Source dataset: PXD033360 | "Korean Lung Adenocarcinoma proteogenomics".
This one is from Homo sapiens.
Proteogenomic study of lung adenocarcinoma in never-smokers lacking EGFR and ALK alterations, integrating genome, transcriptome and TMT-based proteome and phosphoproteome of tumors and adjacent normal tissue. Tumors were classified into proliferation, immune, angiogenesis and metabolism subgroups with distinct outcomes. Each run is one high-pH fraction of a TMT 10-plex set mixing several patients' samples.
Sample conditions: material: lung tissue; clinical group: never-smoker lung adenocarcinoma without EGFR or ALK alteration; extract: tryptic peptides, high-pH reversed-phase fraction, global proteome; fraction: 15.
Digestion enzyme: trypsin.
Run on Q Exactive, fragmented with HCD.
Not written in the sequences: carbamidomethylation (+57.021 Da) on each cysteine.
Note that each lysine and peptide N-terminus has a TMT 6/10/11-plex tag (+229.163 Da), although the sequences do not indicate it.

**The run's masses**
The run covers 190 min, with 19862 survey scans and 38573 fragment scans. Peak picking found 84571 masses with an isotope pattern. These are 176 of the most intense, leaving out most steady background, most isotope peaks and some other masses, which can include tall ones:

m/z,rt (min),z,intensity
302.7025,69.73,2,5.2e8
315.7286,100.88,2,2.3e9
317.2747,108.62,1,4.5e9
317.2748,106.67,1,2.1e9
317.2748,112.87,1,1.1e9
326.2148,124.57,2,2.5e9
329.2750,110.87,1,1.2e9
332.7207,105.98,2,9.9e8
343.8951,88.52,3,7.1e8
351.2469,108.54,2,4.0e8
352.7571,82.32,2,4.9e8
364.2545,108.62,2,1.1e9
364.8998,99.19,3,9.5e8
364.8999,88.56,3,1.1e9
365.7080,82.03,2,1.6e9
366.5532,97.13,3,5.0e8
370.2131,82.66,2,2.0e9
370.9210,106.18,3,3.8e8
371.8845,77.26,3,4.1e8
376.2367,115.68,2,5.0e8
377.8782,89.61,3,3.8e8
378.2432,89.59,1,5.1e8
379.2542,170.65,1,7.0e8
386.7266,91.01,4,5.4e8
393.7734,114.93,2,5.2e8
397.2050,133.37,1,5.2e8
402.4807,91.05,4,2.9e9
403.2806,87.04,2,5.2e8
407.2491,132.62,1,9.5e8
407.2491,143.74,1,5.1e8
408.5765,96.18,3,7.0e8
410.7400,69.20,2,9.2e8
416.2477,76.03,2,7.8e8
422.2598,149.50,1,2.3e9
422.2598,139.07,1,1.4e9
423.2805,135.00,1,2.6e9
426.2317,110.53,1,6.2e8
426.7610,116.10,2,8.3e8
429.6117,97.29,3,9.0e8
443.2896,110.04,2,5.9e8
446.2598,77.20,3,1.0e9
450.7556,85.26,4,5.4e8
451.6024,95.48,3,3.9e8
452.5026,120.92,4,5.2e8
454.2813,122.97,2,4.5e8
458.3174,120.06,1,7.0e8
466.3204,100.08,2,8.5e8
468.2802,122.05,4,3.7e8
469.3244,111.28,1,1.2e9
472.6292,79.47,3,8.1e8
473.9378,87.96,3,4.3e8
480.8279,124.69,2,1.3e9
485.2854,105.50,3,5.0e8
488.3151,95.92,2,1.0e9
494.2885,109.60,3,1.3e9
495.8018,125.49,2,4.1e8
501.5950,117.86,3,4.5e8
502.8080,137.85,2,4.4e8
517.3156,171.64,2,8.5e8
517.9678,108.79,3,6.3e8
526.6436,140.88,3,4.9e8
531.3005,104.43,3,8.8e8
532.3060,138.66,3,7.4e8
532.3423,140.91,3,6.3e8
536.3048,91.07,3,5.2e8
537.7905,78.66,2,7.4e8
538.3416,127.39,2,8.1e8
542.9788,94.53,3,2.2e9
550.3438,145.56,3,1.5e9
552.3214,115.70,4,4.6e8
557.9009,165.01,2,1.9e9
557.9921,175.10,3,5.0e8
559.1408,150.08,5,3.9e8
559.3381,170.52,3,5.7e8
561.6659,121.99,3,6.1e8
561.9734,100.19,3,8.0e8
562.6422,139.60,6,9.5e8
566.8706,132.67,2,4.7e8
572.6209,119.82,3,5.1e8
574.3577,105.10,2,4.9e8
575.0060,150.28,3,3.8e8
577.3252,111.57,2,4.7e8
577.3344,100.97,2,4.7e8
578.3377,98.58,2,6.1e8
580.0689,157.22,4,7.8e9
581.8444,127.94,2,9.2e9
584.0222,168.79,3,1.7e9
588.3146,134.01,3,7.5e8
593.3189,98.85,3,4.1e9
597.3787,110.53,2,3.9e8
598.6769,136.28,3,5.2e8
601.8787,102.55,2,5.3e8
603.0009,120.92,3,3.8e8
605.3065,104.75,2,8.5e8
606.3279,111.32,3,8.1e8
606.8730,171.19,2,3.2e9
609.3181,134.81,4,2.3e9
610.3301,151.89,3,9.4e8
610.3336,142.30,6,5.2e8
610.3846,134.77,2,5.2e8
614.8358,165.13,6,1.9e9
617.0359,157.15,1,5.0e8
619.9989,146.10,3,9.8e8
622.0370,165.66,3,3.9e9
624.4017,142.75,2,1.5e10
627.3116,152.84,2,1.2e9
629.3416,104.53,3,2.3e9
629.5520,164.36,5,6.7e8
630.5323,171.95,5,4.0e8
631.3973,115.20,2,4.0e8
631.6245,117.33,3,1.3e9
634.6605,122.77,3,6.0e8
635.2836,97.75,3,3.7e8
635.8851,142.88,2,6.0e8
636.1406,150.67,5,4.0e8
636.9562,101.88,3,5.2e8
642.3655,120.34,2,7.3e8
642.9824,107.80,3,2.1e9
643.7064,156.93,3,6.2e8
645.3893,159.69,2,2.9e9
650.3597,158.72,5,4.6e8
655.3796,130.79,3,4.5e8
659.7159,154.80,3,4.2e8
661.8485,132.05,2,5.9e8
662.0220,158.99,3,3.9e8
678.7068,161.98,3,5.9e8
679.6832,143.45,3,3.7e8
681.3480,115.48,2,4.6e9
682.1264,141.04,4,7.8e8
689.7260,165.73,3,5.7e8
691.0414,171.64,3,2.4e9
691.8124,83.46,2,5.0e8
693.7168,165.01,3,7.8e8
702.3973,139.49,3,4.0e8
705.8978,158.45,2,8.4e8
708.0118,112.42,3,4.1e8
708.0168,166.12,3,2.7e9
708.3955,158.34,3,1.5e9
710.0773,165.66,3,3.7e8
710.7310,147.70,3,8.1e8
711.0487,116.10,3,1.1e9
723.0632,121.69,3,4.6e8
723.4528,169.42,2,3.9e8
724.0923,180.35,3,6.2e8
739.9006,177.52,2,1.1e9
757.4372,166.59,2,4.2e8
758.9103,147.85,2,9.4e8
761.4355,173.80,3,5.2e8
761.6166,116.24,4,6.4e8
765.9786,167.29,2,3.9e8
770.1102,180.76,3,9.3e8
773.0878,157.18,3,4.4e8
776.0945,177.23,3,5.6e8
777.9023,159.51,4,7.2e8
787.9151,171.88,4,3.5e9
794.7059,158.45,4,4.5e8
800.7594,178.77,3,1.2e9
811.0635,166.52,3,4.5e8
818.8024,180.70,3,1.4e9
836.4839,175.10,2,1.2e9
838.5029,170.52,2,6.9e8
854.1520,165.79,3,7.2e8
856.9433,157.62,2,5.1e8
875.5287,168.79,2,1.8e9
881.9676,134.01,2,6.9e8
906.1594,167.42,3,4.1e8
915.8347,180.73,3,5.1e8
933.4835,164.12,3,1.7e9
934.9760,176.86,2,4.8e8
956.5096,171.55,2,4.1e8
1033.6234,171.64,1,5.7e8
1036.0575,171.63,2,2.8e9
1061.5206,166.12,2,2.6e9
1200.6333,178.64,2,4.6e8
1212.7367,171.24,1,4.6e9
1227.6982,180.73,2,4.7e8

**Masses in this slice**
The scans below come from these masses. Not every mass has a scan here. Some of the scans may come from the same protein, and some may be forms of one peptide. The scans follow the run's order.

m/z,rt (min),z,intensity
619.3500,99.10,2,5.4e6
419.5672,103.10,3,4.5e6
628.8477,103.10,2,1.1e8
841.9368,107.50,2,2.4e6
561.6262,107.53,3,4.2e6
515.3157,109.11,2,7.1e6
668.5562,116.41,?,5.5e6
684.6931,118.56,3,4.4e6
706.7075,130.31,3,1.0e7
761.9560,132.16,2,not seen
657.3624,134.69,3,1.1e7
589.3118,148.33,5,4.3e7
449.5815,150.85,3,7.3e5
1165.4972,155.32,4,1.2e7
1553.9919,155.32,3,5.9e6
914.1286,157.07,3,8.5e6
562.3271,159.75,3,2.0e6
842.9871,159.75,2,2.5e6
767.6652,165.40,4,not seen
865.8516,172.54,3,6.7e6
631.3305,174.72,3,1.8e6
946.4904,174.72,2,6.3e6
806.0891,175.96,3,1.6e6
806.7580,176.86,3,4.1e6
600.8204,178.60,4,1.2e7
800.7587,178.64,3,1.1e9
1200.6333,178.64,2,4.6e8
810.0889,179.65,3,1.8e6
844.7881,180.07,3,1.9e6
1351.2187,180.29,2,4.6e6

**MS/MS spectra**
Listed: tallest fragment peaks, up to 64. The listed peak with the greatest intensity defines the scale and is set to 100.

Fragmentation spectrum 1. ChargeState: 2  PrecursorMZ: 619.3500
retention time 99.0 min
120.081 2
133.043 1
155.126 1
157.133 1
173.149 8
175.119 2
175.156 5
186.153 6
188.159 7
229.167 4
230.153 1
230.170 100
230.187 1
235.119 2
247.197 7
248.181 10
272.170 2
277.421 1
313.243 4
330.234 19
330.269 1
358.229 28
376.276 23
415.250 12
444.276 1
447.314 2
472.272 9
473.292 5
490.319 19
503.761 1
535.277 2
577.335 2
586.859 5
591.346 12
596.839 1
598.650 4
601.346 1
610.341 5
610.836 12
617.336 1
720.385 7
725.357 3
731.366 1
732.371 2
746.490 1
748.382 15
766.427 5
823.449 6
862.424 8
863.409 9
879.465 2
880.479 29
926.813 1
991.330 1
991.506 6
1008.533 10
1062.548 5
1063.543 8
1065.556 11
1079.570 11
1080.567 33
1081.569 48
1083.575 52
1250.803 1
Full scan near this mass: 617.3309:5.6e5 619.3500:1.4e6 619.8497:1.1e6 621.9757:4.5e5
Leading candidate: QGGFENK [95%]
From: Gasdermin-E (GSDME, O60443)
Fragment annotation: 120.08: imm. F | 230.17: intact tag | 330.23: a1 | 358.23: b1 | 376.28: y1 | 415.25: b2 | 444.28: a3 | 472.27: b3 | 473.29: y2-NH3 | 490.32: y2 | 601.35: y3-H2O | 610.34: precursor-H2O 2+ | 610.84: precursor-NH3 2+ | 720.39: a5 | 748.38: b5 | 766.43: y4 | 823.45: y5 | 862.42: b6 | 880.48: y6

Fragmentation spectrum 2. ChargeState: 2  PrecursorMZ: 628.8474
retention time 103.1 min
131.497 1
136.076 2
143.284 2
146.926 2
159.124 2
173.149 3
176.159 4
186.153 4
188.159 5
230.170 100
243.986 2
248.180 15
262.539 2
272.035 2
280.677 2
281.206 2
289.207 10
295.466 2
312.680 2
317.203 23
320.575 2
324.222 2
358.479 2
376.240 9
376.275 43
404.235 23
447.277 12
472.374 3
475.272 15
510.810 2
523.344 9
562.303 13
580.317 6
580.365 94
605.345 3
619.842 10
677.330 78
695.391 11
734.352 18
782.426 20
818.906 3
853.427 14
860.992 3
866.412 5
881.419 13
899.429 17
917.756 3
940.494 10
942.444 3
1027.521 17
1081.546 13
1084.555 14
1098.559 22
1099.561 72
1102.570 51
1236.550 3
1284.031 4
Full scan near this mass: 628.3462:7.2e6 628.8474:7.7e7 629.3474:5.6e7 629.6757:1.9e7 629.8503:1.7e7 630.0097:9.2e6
Leading candidate: SSASDGFK [99%]
From: Sterol carrier protein 2 (SCP2, P22307)
Fragment annotation: 230.17: intact tag | 289.21: a1 | 317.20: b1 | 376.24: a2 | 376.28: y1 | 404.24: b2 | 447.28: a3 | 475.27: b3 | 523.34: y2 | 562.30: b4 | 580.37: y3 | 619.84: precursor-H2O 2+ | 677.33: b5 | 695.39: y4 | 734.35: b6 | 782.43: y5 | 853.43: a7 | 881.42: b7 | 940.49: y7

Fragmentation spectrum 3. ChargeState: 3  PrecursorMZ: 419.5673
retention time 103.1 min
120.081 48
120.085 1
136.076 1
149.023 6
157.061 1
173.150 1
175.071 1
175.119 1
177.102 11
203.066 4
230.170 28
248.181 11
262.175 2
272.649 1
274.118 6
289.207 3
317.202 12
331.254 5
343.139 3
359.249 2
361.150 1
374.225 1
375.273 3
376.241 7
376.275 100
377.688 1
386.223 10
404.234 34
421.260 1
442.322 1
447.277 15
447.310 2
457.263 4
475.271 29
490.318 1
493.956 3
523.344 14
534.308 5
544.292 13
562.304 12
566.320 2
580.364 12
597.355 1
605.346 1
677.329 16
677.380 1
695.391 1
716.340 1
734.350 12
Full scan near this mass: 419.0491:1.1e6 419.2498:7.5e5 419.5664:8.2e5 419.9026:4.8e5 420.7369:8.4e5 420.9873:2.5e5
Same neutral mass as scan 2, at another charge and at about the same time. Recurring here: that scan's b3, b4, b5, b6, y1, y2, y3 and y4.
Leading candidate: SSASDGFK [99%]
From: Sterol carrier protein 2 (SCP2, P22307)
Fragment annotation: 120.08: imm. F | 175.07: int(SD-CO) | 203.07: int(SD) | 230.17: intact tag | 262.18: y2 2+ | 289.21: a1 | 317.20: b1 | 359.25: y1-NH3 | 376.24: a2 | 376.28: y1 | 386.22: b2-H2O | 404.23: b2 | 447.28: a3 | 457.26: b3-H2O | 475.27: b3 | 523.34: y2 | 534.31: a4 | 544.29: b4-H2O | 562.30: b4 | 580.36: y3 | 677.33: b5 | 677.38: y4-H2O | 695.39: y4 | 716.34: b6-H2O | 734.35: b6

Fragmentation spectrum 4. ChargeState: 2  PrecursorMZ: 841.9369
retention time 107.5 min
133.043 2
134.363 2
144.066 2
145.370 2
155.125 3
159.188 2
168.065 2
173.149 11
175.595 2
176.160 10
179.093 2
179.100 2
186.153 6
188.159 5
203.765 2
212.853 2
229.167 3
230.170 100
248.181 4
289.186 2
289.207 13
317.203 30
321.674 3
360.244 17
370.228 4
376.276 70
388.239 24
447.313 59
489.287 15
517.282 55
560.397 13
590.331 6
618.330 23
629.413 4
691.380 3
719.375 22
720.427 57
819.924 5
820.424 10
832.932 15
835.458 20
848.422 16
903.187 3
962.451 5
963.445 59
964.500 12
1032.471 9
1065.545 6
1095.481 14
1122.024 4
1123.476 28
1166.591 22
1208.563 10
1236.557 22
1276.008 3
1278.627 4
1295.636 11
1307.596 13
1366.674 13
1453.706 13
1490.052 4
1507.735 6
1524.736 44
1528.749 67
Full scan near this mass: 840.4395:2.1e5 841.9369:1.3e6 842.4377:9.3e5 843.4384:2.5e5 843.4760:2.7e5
Leading candidate: SAETTEDCIAK [99%]
From: Serotransferrin (TF, P02787)
Fragment annotation: 133.04: imm. C(cam) | 230.17: intact tag | 289.21: a1 | 317.20: b1 | 360.24: a2 | 370.23: b2-H2O | 376.28: y1 | 388.24: b2 | 447.31: y2 | 489.29: a3 | 517.28: b3 | 560.40: y3 | 590.33: a4 | 618.33: b4 | 691.38: a5 | 719.38: b5 | 720.43: y4 | 820.42: a6 | 832.93: precursor-H2O 2+ | 835.46: y5 | 848.42: b6 | 963.45: b7 | 964.50: y6 | 1065.55: y7 | 1095.48: a8 | 1123.48: b8 | 1166.59: y8 | 1208.56: a9 | 1236.56: b9 | 1295.64: y9 | 1307.60: b10 | 1366.67: y10

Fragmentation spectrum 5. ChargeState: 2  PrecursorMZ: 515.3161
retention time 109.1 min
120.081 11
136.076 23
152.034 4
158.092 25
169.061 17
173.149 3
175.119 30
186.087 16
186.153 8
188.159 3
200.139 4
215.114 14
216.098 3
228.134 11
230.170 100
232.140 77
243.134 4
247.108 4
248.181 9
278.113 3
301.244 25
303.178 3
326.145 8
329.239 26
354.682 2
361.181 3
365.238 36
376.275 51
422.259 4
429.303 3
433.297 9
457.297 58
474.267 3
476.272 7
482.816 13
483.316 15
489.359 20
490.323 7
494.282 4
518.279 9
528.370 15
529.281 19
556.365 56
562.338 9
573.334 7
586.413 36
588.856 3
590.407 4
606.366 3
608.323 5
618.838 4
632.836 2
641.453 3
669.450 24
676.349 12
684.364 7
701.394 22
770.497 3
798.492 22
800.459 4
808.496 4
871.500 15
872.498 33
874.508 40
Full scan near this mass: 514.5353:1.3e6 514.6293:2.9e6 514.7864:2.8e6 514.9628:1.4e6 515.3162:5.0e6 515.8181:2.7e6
Leading candidate: VQVIEGR [99%]
From: Dysferlin (DYSF, O75923)
Fragment annotation: 158.09: y1-NH3 | 175.12: y1 | 200.14: int(QV-CO) | 215.11: y2-NH3 | 228.13: int(QV) | 230.17: intact tag | 232.14: y2 | 243.13: int(IE) | 301.24: a1 | 329.24: b1 | 361.18: y3 | 429.30: a2 | 457.30: b2 | 474.27: y4 | 528.37: a3 | 556.37: b3 | 573.33: y5 | 641.45: a4 | 669.45: b4 | 684.36: y6-NH3 | 701.39: y6 | 770.50: a5 | 798.49: b5

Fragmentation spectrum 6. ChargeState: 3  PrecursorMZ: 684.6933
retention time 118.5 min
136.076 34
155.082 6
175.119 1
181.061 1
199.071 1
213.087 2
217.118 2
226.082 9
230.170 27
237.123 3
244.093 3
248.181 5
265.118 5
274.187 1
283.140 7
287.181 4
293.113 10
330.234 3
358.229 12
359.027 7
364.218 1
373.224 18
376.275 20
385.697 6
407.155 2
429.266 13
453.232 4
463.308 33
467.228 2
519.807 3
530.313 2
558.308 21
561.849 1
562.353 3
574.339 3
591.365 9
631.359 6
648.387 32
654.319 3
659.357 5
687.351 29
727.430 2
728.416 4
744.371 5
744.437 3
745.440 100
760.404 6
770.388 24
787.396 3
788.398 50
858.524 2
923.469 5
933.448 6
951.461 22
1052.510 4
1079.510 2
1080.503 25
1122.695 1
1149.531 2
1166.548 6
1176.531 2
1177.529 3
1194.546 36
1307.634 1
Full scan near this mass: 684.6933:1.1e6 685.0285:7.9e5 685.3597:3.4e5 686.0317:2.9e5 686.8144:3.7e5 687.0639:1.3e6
Leading candidate: QAEETYENIPGQSK [99%]
From: Importin-5 (IPO5, O00410)
Fragment annotation: 136.08: imm. Y | 155.08: int(PG) | 226.08: int(EN-H2O) | 230.17: intact tag | 237.12: int(TY-CO) | 244.09: int(EN) | 265.12: int(TY) | 283.14: int(PGQ) | 287.18: y3-H2O 2+ | 293.11: int(YE) | 330.23: a1 | 358.23: b1 | 364.22: y5-H2O 2+ | 373.22: y5 2+ | 376.28: y1 | 407.16: int(YEN) | 429.27: b2 | 463.31: y2 | 530.31: a3 | 558.31: b3 | 574.34: y3-NH3 | 591.37: y3 | 631.36: y4-NH3 | 648.39: y4 | 659.36: a4 | 687.35: b4 | 727.43: y5-H2O | 728.42: y5-NH3 | 745.44: y5 | 760.40: a5 | 770.39: b5-H2O | 788.40: b5 | 858.52: y6 | 923.47: a6 | 933.45: b6-H2O | 951.46: b6 | 1052.51: a7 | 1080.50: b7 | 1166.55: a8 | 1176.53: b8-H2O | 1177.53: b8-NH3 | 1194.55: b8 | 1307.63: b9

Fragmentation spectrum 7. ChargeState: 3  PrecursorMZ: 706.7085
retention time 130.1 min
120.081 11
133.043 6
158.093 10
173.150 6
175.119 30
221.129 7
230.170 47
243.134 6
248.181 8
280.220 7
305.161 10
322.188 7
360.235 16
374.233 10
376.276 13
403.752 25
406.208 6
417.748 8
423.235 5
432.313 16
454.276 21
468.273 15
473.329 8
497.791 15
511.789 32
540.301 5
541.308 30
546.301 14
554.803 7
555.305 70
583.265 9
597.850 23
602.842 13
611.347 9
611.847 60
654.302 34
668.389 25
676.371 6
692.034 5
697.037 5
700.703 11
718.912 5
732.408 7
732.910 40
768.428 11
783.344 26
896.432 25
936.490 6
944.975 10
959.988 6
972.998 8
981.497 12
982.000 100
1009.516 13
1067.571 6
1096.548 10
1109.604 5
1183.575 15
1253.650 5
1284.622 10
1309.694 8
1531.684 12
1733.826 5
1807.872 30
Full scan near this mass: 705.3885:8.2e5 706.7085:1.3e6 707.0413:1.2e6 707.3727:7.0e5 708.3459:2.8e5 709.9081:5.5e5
Leading candidate: KCSTSSLLEACTFR [99%]
From: Serotransferrin (TF, P02787)
Fragment annotation: 120.08: imm. F | 133.04: imm. C(cam) | 158.09: y1-NH3 | 175.12: y1 | 230.17: intact tag | 243.13: int(LE) | 305.16: y2-NH3 | 322.19: y2 | 374.23: b2 2+ | 406.21: y3-NH3 | 417.75: b3 2+ | 423.24: y3 | 468.27: b4 2+ | 511.79: b5 2+ | 546.30: b6-H2O 2+ | 555.31: b6 2+ | 583.27: y4 | 602.84: b7-H2O 2+ | 611.85: b7 2+ | 654.30: y5 | 668.39: b8 2+ | 700.70: precursor-H2O 3+ | 732.91: b9 2+ | 768.43: b10 2+ | 783.34: y6 | 896.43: y7 | 1009.52: y8 | 1096.55: y9 | 1109.60: b6 | 1183.58: y10 | 1284.62: y11 | 1531.68: y13

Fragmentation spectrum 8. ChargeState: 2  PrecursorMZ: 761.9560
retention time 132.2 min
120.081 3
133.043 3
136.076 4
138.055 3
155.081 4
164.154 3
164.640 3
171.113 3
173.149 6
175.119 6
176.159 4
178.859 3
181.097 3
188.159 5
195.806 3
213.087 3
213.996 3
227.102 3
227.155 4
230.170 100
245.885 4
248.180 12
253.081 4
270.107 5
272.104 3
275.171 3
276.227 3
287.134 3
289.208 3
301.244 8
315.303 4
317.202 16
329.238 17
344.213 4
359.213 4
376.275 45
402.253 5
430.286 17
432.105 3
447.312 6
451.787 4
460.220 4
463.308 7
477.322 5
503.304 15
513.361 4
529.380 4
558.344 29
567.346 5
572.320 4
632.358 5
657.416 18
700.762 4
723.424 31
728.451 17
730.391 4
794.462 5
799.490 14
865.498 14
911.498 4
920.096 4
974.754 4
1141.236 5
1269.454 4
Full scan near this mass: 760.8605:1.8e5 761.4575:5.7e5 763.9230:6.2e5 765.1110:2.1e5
Leading candidate: no peptide assigned

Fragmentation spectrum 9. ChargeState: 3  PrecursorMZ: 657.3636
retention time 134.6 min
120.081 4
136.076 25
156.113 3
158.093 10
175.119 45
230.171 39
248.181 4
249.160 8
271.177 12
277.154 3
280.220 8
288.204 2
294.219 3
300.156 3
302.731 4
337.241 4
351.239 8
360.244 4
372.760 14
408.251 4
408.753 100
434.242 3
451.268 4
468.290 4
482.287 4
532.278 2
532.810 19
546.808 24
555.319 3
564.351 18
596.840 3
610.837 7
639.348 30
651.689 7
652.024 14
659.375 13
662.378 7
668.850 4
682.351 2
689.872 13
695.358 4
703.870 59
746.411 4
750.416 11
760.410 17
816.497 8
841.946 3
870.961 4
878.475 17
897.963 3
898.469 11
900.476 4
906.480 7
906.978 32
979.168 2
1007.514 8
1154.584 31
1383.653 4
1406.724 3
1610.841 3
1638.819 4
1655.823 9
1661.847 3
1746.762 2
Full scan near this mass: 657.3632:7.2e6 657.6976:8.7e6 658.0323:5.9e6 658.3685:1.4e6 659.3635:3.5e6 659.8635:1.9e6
Leading candidate: KNDFEQGELYLR [99%]
From: Serine beta-lactamase-like protein LACTB, mitochondrial (LACTB, P83111)
Fragment annotation: 120.08: imm. F | 136.08: imm. Y | 158.09: y1-NH3 | 175.12: y1 | 230.17: intact tag | 249.16: int(LY-CO) | 271.18: y2-NH3 | 277.15: int(LY) | 288.20: y2 | 294.22: b1 2+ | 300.16: int(GEL) | 351.24: b2 2+ | 408.75: b3 2+ | 434.24: y3-NH3 | 451.27: y3 | 482.29: b4 2+ | 546.81: b5 2+ | 564.35: y4 | 610.84: b6 2+ | 639.35: b7 2+ | 651.69: precursor-NH3 3+ | 652.02: precursor-NH3 3+ 13C | 695.36: b8-NH3 2+ | 703.87: b8 2+ | 750.42: y6 | 760.41: b9 2+ | 816.50: b3 | 841.95: b10 2+ | 878.48: y7 | 1007.51: y8 | 1154.58: y9 | 1383.65: y11 | 1406.72: b8

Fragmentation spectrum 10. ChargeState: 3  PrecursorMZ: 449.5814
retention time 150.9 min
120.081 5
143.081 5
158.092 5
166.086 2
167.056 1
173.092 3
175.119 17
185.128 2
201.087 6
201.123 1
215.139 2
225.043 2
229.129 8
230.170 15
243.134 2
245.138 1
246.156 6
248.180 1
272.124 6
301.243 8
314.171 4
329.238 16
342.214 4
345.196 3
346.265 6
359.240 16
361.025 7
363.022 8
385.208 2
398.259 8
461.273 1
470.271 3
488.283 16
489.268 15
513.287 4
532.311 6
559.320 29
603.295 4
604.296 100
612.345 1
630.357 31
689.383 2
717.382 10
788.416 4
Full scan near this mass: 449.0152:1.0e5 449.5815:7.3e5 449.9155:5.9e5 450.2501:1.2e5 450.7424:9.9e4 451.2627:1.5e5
Leading candidate: VCDIAAELAR [99%]
From: Importin-5 (IPO5, O00410)
Fragment annotation: 143.08: int(AA) | 158.09: y1-NH3 | 173.09: int(AE-CO) | 175.12: y1 | 185.13: int(IA) | 201.09: int(AE) | 215.14: int(EL-CO) | 229.13: y2-NH3 | 230.17: intact tag | 243.13: int(EL) | 246.16: y2 | 272.12: int(AAE) | 301.24: a1 | 314.17: int(AEL) | 329.24: b1 | 342.21: y3-NH3 | 359.24: y3 | 385.21: int(IAAE) | 461.27: a2 | 470.27: y4-H2O | 488.28: y4 | 489.27: b2 | 559.32: y5 | 604.30: b3 | 612.35: y6-H2O | 630.36: y6 | 689.38: a4 | 717.38: b4 | 788.42: b5

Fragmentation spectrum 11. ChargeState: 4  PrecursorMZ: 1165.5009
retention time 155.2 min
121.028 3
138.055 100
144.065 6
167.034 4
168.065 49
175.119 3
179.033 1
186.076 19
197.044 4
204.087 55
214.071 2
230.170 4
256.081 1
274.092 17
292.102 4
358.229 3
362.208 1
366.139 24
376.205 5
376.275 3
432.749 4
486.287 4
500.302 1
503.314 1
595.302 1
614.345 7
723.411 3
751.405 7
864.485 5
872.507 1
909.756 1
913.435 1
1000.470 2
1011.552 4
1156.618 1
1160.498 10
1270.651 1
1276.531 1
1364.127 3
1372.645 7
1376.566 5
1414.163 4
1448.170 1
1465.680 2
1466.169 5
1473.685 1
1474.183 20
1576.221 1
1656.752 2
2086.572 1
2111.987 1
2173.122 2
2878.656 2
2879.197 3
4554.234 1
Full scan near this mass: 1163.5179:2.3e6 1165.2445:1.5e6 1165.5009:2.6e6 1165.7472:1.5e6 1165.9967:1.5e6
Leading candidate: no confident match

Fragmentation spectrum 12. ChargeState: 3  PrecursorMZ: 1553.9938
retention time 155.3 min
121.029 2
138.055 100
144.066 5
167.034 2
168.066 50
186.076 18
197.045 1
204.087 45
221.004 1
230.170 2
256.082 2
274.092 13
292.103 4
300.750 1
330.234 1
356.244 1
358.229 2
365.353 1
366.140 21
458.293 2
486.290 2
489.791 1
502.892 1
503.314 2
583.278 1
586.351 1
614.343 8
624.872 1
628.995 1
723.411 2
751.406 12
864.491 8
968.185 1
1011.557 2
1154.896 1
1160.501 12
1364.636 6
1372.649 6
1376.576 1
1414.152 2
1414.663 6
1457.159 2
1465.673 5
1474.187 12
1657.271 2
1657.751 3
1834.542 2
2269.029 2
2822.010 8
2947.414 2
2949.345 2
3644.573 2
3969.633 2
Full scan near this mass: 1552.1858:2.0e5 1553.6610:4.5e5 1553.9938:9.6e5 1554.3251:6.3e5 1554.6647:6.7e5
Leading candidate: none found

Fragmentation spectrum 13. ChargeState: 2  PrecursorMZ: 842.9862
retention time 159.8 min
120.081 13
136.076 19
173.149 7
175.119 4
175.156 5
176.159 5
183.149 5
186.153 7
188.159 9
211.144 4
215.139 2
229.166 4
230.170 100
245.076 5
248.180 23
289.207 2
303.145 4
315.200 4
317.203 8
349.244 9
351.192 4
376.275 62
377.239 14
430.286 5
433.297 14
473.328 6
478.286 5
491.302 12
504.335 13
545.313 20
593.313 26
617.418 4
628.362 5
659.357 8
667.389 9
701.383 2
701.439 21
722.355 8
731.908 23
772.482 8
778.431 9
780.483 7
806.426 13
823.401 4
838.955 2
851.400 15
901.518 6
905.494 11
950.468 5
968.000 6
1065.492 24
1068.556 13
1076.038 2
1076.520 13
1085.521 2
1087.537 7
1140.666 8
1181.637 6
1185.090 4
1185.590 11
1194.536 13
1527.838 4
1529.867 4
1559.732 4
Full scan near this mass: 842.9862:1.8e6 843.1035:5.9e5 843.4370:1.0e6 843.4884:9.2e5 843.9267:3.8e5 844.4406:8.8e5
Leading candidate: SLDGGFVYIAGK [99%]
From: Serotransferrin (TF, P02787)
Fragment annotation: 120.08: imm. F | 136.08: imm. Y | 230.17: intact tag | 289.21: a1 | 317.20: b1 | 376.28: y1 | 430.29: b2 | 433.30: y2 | 504.34: y3 | 545.31: b3 | 617.42: y4 | 659.36: b5 | 778.43: a6 | 780.48: y5 | 806.43: b6 | 905.49: b7 | 1068.56: b8 | 1140.67: y9 | 1181.64: b9

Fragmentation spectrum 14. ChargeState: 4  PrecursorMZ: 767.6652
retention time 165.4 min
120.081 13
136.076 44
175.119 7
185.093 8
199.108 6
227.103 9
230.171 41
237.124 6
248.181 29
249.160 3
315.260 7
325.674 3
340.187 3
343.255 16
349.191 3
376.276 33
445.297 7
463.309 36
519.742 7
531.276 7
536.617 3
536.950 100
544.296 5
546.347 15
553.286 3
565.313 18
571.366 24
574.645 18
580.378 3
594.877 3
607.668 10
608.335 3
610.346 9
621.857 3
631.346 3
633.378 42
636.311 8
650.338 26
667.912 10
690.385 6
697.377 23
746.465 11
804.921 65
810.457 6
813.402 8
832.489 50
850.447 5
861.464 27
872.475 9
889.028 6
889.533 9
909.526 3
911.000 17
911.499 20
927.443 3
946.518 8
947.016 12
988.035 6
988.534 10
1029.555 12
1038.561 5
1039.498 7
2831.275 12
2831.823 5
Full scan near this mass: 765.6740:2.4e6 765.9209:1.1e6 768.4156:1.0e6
Leading candidate: IIDWDRLTHNDIVATTYLSM(ox)SK with an M+1 precursor [98%]
From: Dysferlin (DYSF, O75923)
Fragment annotation: 136.08: imm. Y | 230.17: intact tag | 315.26: a1 | 340.19: y4-H2O 2+ | 343.26: b1 | 349.19: y4 2+ | 376.28: y1 | 445.30: y2-H2O | 463.31: y2 | 536.95: b11 3+ | 546.35: y3-CH4SO | 571.37: b3 | 574.65: b12 3+ | 607.67: b13 3+ | 610.35: y3 | 621.86: b8 2+ | 631.35: b14 3+ | 633.38: y4-CH4SO | 690.39: b9 2+ | 697.38: y4 | 746.47: y5-CH4SO | 804.92: b11 2+ | 810.46: y5 | 861.46: b12 2+ | 872.48: b5 | 909.53: y6-CH4SO | 911.00: b13 2+ | 911.50: b13 2+ 13C | 946.52: b14 2+ | 947.02: b14 2+ 13C | 988.04: b15-H2O 2+ | 988.53: b15-NH3 2+ | 1038.56: b16-H2O 2+

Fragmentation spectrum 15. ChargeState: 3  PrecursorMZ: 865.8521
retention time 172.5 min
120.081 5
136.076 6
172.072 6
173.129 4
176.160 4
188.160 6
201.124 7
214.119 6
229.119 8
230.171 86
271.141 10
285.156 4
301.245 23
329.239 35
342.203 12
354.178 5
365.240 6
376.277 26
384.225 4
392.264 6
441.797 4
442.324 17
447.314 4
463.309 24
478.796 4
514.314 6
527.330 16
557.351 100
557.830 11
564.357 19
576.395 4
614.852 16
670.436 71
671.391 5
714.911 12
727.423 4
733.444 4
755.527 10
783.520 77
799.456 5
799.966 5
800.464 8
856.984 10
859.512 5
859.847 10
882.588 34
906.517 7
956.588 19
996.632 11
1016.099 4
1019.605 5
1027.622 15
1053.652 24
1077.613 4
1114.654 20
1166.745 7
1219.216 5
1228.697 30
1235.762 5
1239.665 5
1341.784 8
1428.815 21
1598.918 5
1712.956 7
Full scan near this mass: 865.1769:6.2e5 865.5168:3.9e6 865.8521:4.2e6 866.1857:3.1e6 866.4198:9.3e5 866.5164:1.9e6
Leading candidate: unassigned

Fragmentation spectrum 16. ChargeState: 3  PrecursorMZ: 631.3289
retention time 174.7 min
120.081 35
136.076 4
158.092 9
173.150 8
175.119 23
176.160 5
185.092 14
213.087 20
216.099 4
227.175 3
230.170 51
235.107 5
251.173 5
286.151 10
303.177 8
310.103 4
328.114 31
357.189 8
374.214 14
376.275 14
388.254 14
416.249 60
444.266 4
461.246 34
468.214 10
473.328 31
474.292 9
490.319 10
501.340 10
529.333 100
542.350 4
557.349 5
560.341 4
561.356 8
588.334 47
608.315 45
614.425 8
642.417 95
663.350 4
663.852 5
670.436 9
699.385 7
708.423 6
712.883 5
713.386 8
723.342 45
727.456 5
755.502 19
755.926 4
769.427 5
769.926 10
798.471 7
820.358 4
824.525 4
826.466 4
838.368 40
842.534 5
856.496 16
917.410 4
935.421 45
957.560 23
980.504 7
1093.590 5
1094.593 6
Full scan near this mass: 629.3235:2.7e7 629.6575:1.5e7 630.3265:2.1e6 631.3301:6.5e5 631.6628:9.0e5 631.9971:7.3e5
Leading candidate: WLLLSDPDDFSAGAR [99%]
From: Dysferlin (DYSF, O75923)
Fragment annotation: 120.08: imm. F | 158.09: y1-NH3 | 175.12: y1 | 185.09: int(DP-CO) | 213.09: int(DP) | 216.10: int(SAG) | 227.18: int(LL) | 230.17: intact tag | 235.11: int(FS) | 286.15: y3-NH3 | 303.18: y3 | 328.11: int(DPD) | 357.19: y4-NH3 | 374.21: y4 | 388.25: a1 | 416.25: b1 | 461.25: y5 | 468.21: y9 2+ | 501.34: a2 | 529.33: b2 | 608.32: y6 | 614.43: a3 | 642.42: b3 | 723.34: y7 | 755.50: b4 | 820.36: y8-H2O | 824.53: b5-H2O | 838.37: y8 | 842.53: b5 | 917.41: y9-H2O | 935.42: y9 | 957.56: b6

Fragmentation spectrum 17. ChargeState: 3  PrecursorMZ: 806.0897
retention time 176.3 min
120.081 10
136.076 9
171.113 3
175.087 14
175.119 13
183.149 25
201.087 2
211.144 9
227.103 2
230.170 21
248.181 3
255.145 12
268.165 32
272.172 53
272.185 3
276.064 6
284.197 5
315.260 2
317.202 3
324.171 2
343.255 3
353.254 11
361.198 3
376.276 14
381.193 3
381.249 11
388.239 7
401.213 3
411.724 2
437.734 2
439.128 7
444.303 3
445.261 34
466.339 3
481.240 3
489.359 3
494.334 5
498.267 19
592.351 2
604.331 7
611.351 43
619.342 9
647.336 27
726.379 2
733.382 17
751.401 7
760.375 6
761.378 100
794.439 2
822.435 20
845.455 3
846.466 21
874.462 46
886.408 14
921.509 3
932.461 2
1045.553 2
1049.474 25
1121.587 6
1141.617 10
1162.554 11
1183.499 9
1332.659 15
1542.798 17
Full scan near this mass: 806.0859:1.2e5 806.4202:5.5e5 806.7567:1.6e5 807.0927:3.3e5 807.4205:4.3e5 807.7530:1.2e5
Leading candidate: SAGW(ox)NIPIGLLYCDLPEPR [90%]
From: Serotransferrin (TF, P02787)
Fragment annotation: 136.08: imm. Y | 171.11: int(IG) | 175.12: y1 | 183.15: int(IP-CO) | 211.14: int(IP) | 227.10: int(PE) | 230.17: intact tag | 255.15: y2-NH3 | 268.17: int(PIG) | 272.17: y2 | 276.06: int(CD) | 284.20: int(IGL) | 317.20: b1 | 381.25: int(IPIG) | 388.24: b2 | 401.21: y3 | 439.13: int(YCD) | 445.26: b3 | 481.24: y4-NH3 | 494.33: int(PIGLL) | 498.27: y4 | 611.35: y5 | 619.34: a4 | 647.34: b4 | 726.38: y6 | 733.38: a5 | 761.38: b5 | 846.47: a6 | 874.46: b6 | 886.41: y7 | 1049.47: y8 | 1141.62: b9 | 1162.55: y9 | 1332.66: y11 | 1542.80: y13

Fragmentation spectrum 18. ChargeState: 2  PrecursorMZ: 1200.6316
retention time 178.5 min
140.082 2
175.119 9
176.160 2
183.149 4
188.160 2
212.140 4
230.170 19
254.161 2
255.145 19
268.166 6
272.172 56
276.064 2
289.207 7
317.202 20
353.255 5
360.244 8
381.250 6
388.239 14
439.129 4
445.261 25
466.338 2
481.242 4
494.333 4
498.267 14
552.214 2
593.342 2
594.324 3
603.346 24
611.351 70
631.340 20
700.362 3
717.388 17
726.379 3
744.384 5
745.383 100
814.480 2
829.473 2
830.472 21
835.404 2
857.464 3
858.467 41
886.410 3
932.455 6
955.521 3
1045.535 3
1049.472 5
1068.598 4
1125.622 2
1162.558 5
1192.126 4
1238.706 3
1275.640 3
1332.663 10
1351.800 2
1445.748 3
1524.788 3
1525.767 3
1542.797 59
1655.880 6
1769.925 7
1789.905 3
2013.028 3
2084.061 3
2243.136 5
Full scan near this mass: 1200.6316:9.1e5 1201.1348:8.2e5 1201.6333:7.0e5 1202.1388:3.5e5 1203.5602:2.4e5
Compared with scan 17, the neutral mass is about 16.00 Da lighter. Shared peaks include scan 17's y4, y5, y6, y7, y8, y9, y11 and y13. Moved by the same mass: that scan's b4 to 631.34, b5 to 745.38, b6 to 858.47, b9 to 1125.62.
Leading candidate: SAGWNIPIGLLYCDLPEPR [99%]
From: Serotransferrin (TF, P02787)
Fragment annotation: 175.12: y1 | 230.17: intact tag | 254.16: y2-H2O | 255.15: y2-NH3 | 268.17: int(PIG) | 272.17: y2 | 276.06: int(CD) | 289.21: a1 | 317.20: b1 | 360.24: a2 | 381.25: int(IPIG) | 388.24: b2 | 439.13: int(YCD) | 445.26: b3 | 481.24: y4-NH3 | 494.33: int(PIGLL) | 498.27: y4 | 552.21: int(LYCD) | 593.34: y5-H2O | 594.32: y5-NH3 | 603.35: a4 | 611.35: y5 | 631.34: b4 | 717.39: a5 | 726.38: y6 | 745.38: b5 | 830.47: a6 | 858.47: b6 | 886.41: y7 | 955.52: b7 | 1049.47: y8 | 1068.60: b8 | 1125.62: b9 | 1162.56: y9 | 1192.13: precursor-NH3 2+ | 1238.71: b10 | 1275.64: y10 | 1332.66: y11 | 1351.80: b11 | 1445.75: y12 | 1524.79: y13-H2O | 1525.77: y13-NH3 | 1542.80: y13 | 1655.88: y14 | 1769.93: y15 | 1789.91: b14 | 2013.03: y17 | 2084.06: y18

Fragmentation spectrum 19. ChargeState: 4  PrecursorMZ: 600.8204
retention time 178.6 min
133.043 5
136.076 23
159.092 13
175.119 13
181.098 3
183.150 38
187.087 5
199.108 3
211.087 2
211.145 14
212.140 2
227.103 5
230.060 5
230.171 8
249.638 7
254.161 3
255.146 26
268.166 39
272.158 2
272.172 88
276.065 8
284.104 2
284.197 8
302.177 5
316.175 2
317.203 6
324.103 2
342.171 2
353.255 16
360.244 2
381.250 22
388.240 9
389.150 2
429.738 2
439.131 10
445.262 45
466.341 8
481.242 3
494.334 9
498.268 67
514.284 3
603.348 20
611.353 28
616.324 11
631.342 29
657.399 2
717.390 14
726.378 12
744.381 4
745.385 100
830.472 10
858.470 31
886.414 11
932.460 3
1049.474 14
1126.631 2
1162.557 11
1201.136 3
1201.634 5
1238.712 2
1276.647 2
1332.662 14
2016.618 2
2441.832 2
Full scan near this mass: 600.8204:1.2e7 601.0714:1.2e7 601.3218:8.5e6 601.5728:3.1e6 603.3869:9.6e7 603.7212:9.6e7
The same neutral mass as scan 18, at another charge and at about the same time. Recurring here: that scan's y2, y4, y5, y6, y7, y8, y9 and y11.
Leading candidate: SAGWNIPIGLLYCDLPEPR [99%]
From: Serotransferrin (TF, P02787)
Fragment annotation: 133.04: imm. C(cam) | 136.08: imm. Y | 159.09: imm. W | 175.12: y1 | 183.15: int(IP-CO) | 199.11: int(PE-CO) | 211.15: int(IP) | 227.10: int(PE) | 230.17: intact tag | 249.64: y4 2+ | 254.16: y2-H2O | 255.15: y2-NH3 | 268.17: int(PIG) | 272.17: y2 | 276.07: int(CD) | 284.20: int(IGL) | 317.20: b1 | 324.10: int(YC) | 360.24: a2 | 381.25: int(IPIG) | 388.24: b2 | 389.15: int(CDL) | 439.13: int(YCD) | 445.26: b3 | 481.24: y4-NH3 | 494.33: int(PIGLL) | 498.27: y4 | 603.35: a4 | 611.35: y5 | 631.34: b4 | 657.40: int(PIGLLY) | 717.39: a5 | 726.38: y6 | 745.39: b5 | 830.47: a6 | 858.47: b6 | 886.41: y7 | 1049.47: y8 | 1162.56: y9 | 1238.71: b10 | 1332.66: y11

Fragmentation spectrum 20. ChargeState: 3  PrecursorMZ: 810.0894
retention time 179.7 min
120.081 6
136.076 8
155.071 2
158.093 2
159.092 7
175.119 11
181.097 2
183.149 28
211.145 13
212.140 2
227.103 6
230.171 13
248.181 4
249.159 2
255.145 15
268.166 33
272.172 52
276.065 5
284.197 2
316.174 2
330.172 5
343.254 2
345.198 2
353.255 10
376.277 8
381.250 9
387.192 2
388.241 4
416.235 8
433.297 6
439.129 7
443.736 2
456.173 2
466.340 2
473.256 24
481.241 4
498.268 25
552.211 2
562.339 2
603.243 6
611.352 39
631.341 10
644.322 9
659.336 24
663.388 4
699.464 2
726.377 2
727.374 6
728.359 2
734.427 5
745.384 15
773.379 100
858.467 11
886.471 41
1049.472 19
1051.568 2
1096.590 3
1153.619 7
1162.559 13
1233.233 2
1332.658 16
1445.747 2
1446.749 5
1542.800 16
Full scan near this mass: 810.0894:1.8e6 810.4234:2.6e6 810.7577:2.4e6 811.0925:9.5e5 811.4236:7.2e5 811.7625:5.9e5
Compared with scan 19, the neutral mass is about 27.99 Da heavier. The peaks in common include scan 19's y1, y2, y4, y5, y6, y8, y9 and y11. Moved by the same mass: scan 19's b1 to 345.20, b2 to 416.24, b3 to 473.26, b4 to 659.34, b5 to 773.38.
Leading candidate: S(fo)AGWNIPIGLLYCDLPEPR [90%]
From: Serotransferrin (TF, P02787)
Fragment annotation: 136.08: imm. Y | 158.09: y1-NH3 | 159.09: imm. W | 175.12: y1 | 183.15: int(IP-CO) | 211.15: int(IP) | 227.10: int(PE) | 230.17: intact tag | 255.15: y2-NH3 | 268.17: int(PIG) | 272.17: y2 | 276.07: int(CD) | 284.20: int(IGL) | 345.20: b1 | 381.25: int(IPIG) | 388.24: a2 | 416.24: b2 | 439.13: int(YCD) | 473.26: b3 | 481.24: y4-NH3 | 498.27: y4 | 552.21: int(LYCD) | 611.35: y5 | 631.34: a4 | 659.34: b4 | 726.38: y6 | 745.38: a5 | 773.38: b5 | 858.47: a6 | 886.47: b6 | 1049.47: y8 | 1096.59: b8 | 1153.62: b9 | 1162.56: y9 | 1332.66: y11 | 1445.75: y12 | 1542.80: y13

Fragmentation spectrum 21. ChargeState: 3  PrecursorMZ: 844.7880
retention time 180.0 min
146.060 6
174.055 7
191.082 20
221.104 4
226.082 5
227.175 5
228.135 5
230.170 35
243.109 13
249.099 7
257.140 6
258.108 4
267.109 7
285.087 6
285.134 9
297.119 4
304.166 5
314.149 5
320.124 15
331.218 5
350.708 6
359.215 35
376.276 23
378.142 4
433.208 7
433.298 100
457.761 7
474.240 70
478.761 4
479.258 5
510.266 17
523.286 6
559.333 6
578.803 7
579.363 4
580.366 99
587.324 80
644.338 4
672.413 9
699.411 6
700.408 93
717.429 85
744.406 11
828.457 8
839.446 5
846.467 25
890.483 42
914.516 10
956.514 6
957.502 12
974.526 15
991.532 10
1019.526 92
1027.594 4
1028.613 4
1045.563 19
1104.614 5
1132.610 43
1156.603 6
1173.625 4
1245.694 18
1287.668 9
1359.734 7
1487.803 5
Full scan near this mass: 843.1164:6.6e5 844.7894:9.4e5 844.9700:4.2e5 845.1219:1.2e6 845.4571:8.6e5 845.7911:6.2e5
Leading candidate: EDLIW(kyn)ELLNQAQEHFGK [90%]
From: Serotransferrin (TF, P02787)
Fragment annotation: 227.18: int(LI) | 228.14: int(LN) | 230.17: intact tag | 243.11: int(NQ) | 249.10: int(EH-H2O) | 257.14: int(HF-CO) | 258.11: int(QE) | 267.11: int(EH) | 285.13: int(HF) | 304.17: int(IW(kyn)) | 314.15: int(NQA) | 320.12: int(W(kyn)E) | 331.22: a1 | 359.22: b1 | 376.28: y1 | 433.21: int(IW(kyn)E) | 433.30: y2 | 474.24: b2 | 478.76: y6-H2O 2+ | 479.26: y6-NH3 2+ | 523.29: y7 2+ | 559.33: a3 | 578.80: y8-NH3 2+ | 580.37: y3 | 587.32: b3 | 644.34: y9 2+ | 672.41: a4 | 699.41: y4-H2O | 700.41: b4 | 717.43: y4 | 828.46: y5-H2O | 846.47: y5 | 890.48: b5 | 956.51: y6-H2O | 957.50: y6-NH3 | 974.53: y6 | 991.53: a6 | 1019.53: b6 | 1045.56: y7 | 1104.61: a7 | 1132.61: b7 | 1156.60: y8-NH3 | 1173.63: y8 | 1245.69: b8 | 1287.67: y9 | 1359.73: b9 | 1487.80: b10

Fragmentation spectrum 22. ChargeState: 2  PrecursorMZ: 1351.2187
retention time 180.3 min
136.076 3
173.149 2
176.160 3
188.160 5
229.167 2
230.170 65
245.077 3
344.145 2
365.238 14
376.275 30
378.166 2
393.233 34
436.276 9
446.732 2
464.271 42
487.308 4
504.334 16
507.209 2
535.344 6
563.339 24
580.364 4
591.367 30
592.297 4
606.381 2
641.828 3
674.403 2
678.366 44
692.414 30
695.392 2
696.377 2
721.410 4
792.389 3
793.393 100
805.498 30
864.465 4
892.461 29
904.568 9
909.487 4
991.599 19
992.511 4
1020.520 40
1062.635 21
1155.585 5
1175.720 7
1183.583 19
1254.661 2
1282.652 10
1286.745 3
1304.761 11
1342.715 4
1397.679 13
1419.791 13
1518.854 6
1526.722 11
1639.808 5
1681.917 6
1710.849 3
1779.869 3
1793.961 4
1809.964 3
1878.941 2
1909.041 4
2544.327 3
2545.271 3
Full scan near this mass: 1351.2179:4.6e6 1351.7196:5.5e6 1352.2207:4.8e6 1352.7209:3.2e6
Leading candidate: YAVDDVQYVDEIASVLTSQK [99%]
From: Xaa-Pro dipeptidase (PEPD, P12955)
Fragment annotation: 136.08: imm. Y | 230.17: intact tag | 245.08: int(DE) | 344.15: int(VDE) | 365.24: a1 | 376.28: y1 | 378.17: int(YVD) | 393.23: b1 | 436.28: a2 | 464.27: b2 | 487.31: y2-NH3 | 504.33: y2 | 507.21: int(YVDE) | 535.34: a3 | 563.34: b3 | 591.37: y3 | 674.40: y4-H2O | 678.37: b4 | 692.41: y4 | 793.39: b5 | 805.50: y5 | 864.47: a6 | 892.46: b6 | 904.57: y6 | 991.60: y7 | 1020.52: b7 | 1062.64: y8 | 1155.59: a8 | 1175.72: y9 | 1183.58: b8 | 1254.66: a9 | 1282.65: b9 | 1286.75: y10-H2O | 1304.76: y10 | 1342.72: precursor-NH3 2+ | 1397.68: b10 | 1419.79: y11 | 1518.85: y12 | 1526.72: b11 | 1639.81: b12 | 1681.92: y13 | 1710.85: b13 | 1779.87: b14-H2O | 1809.96: y14 | 1878.94: b15-H2O | 1909.04: y15

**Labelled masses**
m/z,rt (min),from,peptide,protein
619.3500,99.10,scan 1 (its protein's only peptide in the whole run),QGGFENK,GSDME (rests on one peptide)
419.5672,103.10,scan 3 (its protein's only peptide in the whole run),SSASDGFK,SCP2 (rests on one peptide)
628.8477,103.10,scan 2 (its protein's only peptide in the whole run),SSASDGFK,SCP2 (rests on one peptide)
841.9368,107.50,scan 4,SAETTEDCIAK,TF
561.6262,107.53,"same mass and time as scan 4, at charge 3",SAETTEDCIAK,TF
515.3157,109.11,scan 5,VQVIEGR,DYSF
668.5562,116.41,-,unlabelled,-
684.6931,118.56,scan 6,QAEETYENIPGQSK,IPO5
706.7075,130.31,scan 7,KCSTSSLLEACTFR,TF
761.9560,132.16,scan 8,unlabelled,-
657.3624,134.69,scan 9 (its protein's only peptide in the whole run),KNDFEQGELYLR,LACTB (rests on one peptide)
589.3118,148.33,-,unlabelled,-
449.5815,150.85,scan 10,VCDIAAELAR,IPO5
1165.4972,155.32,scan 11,unlabelled,-
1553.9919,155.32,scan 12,unlabelled,-
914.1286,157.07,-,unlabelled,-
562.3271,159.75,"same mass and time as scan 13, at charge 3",SLDGGFVYIAGK,TF
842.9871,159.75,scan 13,SLDGGFVYIAGK,TF
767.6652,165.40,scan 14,IIDWDRLTHNDIVATTYLSM(ox)SK with an M+1 precursor,DYSF
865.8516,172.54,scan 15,unlabelled,-
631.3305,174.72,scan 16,WLLLSDPDDFSAGAR,DYSF
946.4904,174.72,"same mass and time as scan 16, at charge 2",WLLLSDPDDFSAGAR,DYSF
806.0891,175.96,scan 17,SAGW(ox)NIPIGLLYCDLPEPR,TF
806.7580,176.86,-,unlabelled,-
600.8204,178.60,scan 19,SAGWNIPIGLLYCDLPEPR,TF
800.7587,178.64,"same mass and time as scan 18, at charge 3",SAGWNIPIGLLYCDLPEPR,TF
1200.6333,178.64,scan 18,SAGWNIPIGLLYCDLPEPR,TF
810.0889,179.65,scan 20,S(fo)AGWNIPIGLLYCDLPEPR,TF
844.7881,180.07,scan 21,EDLIW(kyn)ELLNQAQEHFGK,TF
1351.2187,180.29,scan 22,YAVDDVQYVDEIASVLTSQK,PEPD

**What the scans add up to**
- Scans 4, 7, 13, 17, 18, 19, 20 and 21: 5 peptides of Serotransferrin (TF, P02787). These scans cover residues 144-162, 279-295, 389-399, 409-420 and 683-696 of its 698 residues.
- Scans 5, 14 and 16: 3 peptides of Dysferlin (DYSF, O75923). These scans cover residues 224-230, 320-334 and 463-484 of its 2080 residues.
- Scans 6 and 10: 2 peptides of Importin-5 (IPO5, O00410). These scans cover residues 28-41 and 109-118 of its 1097 residues.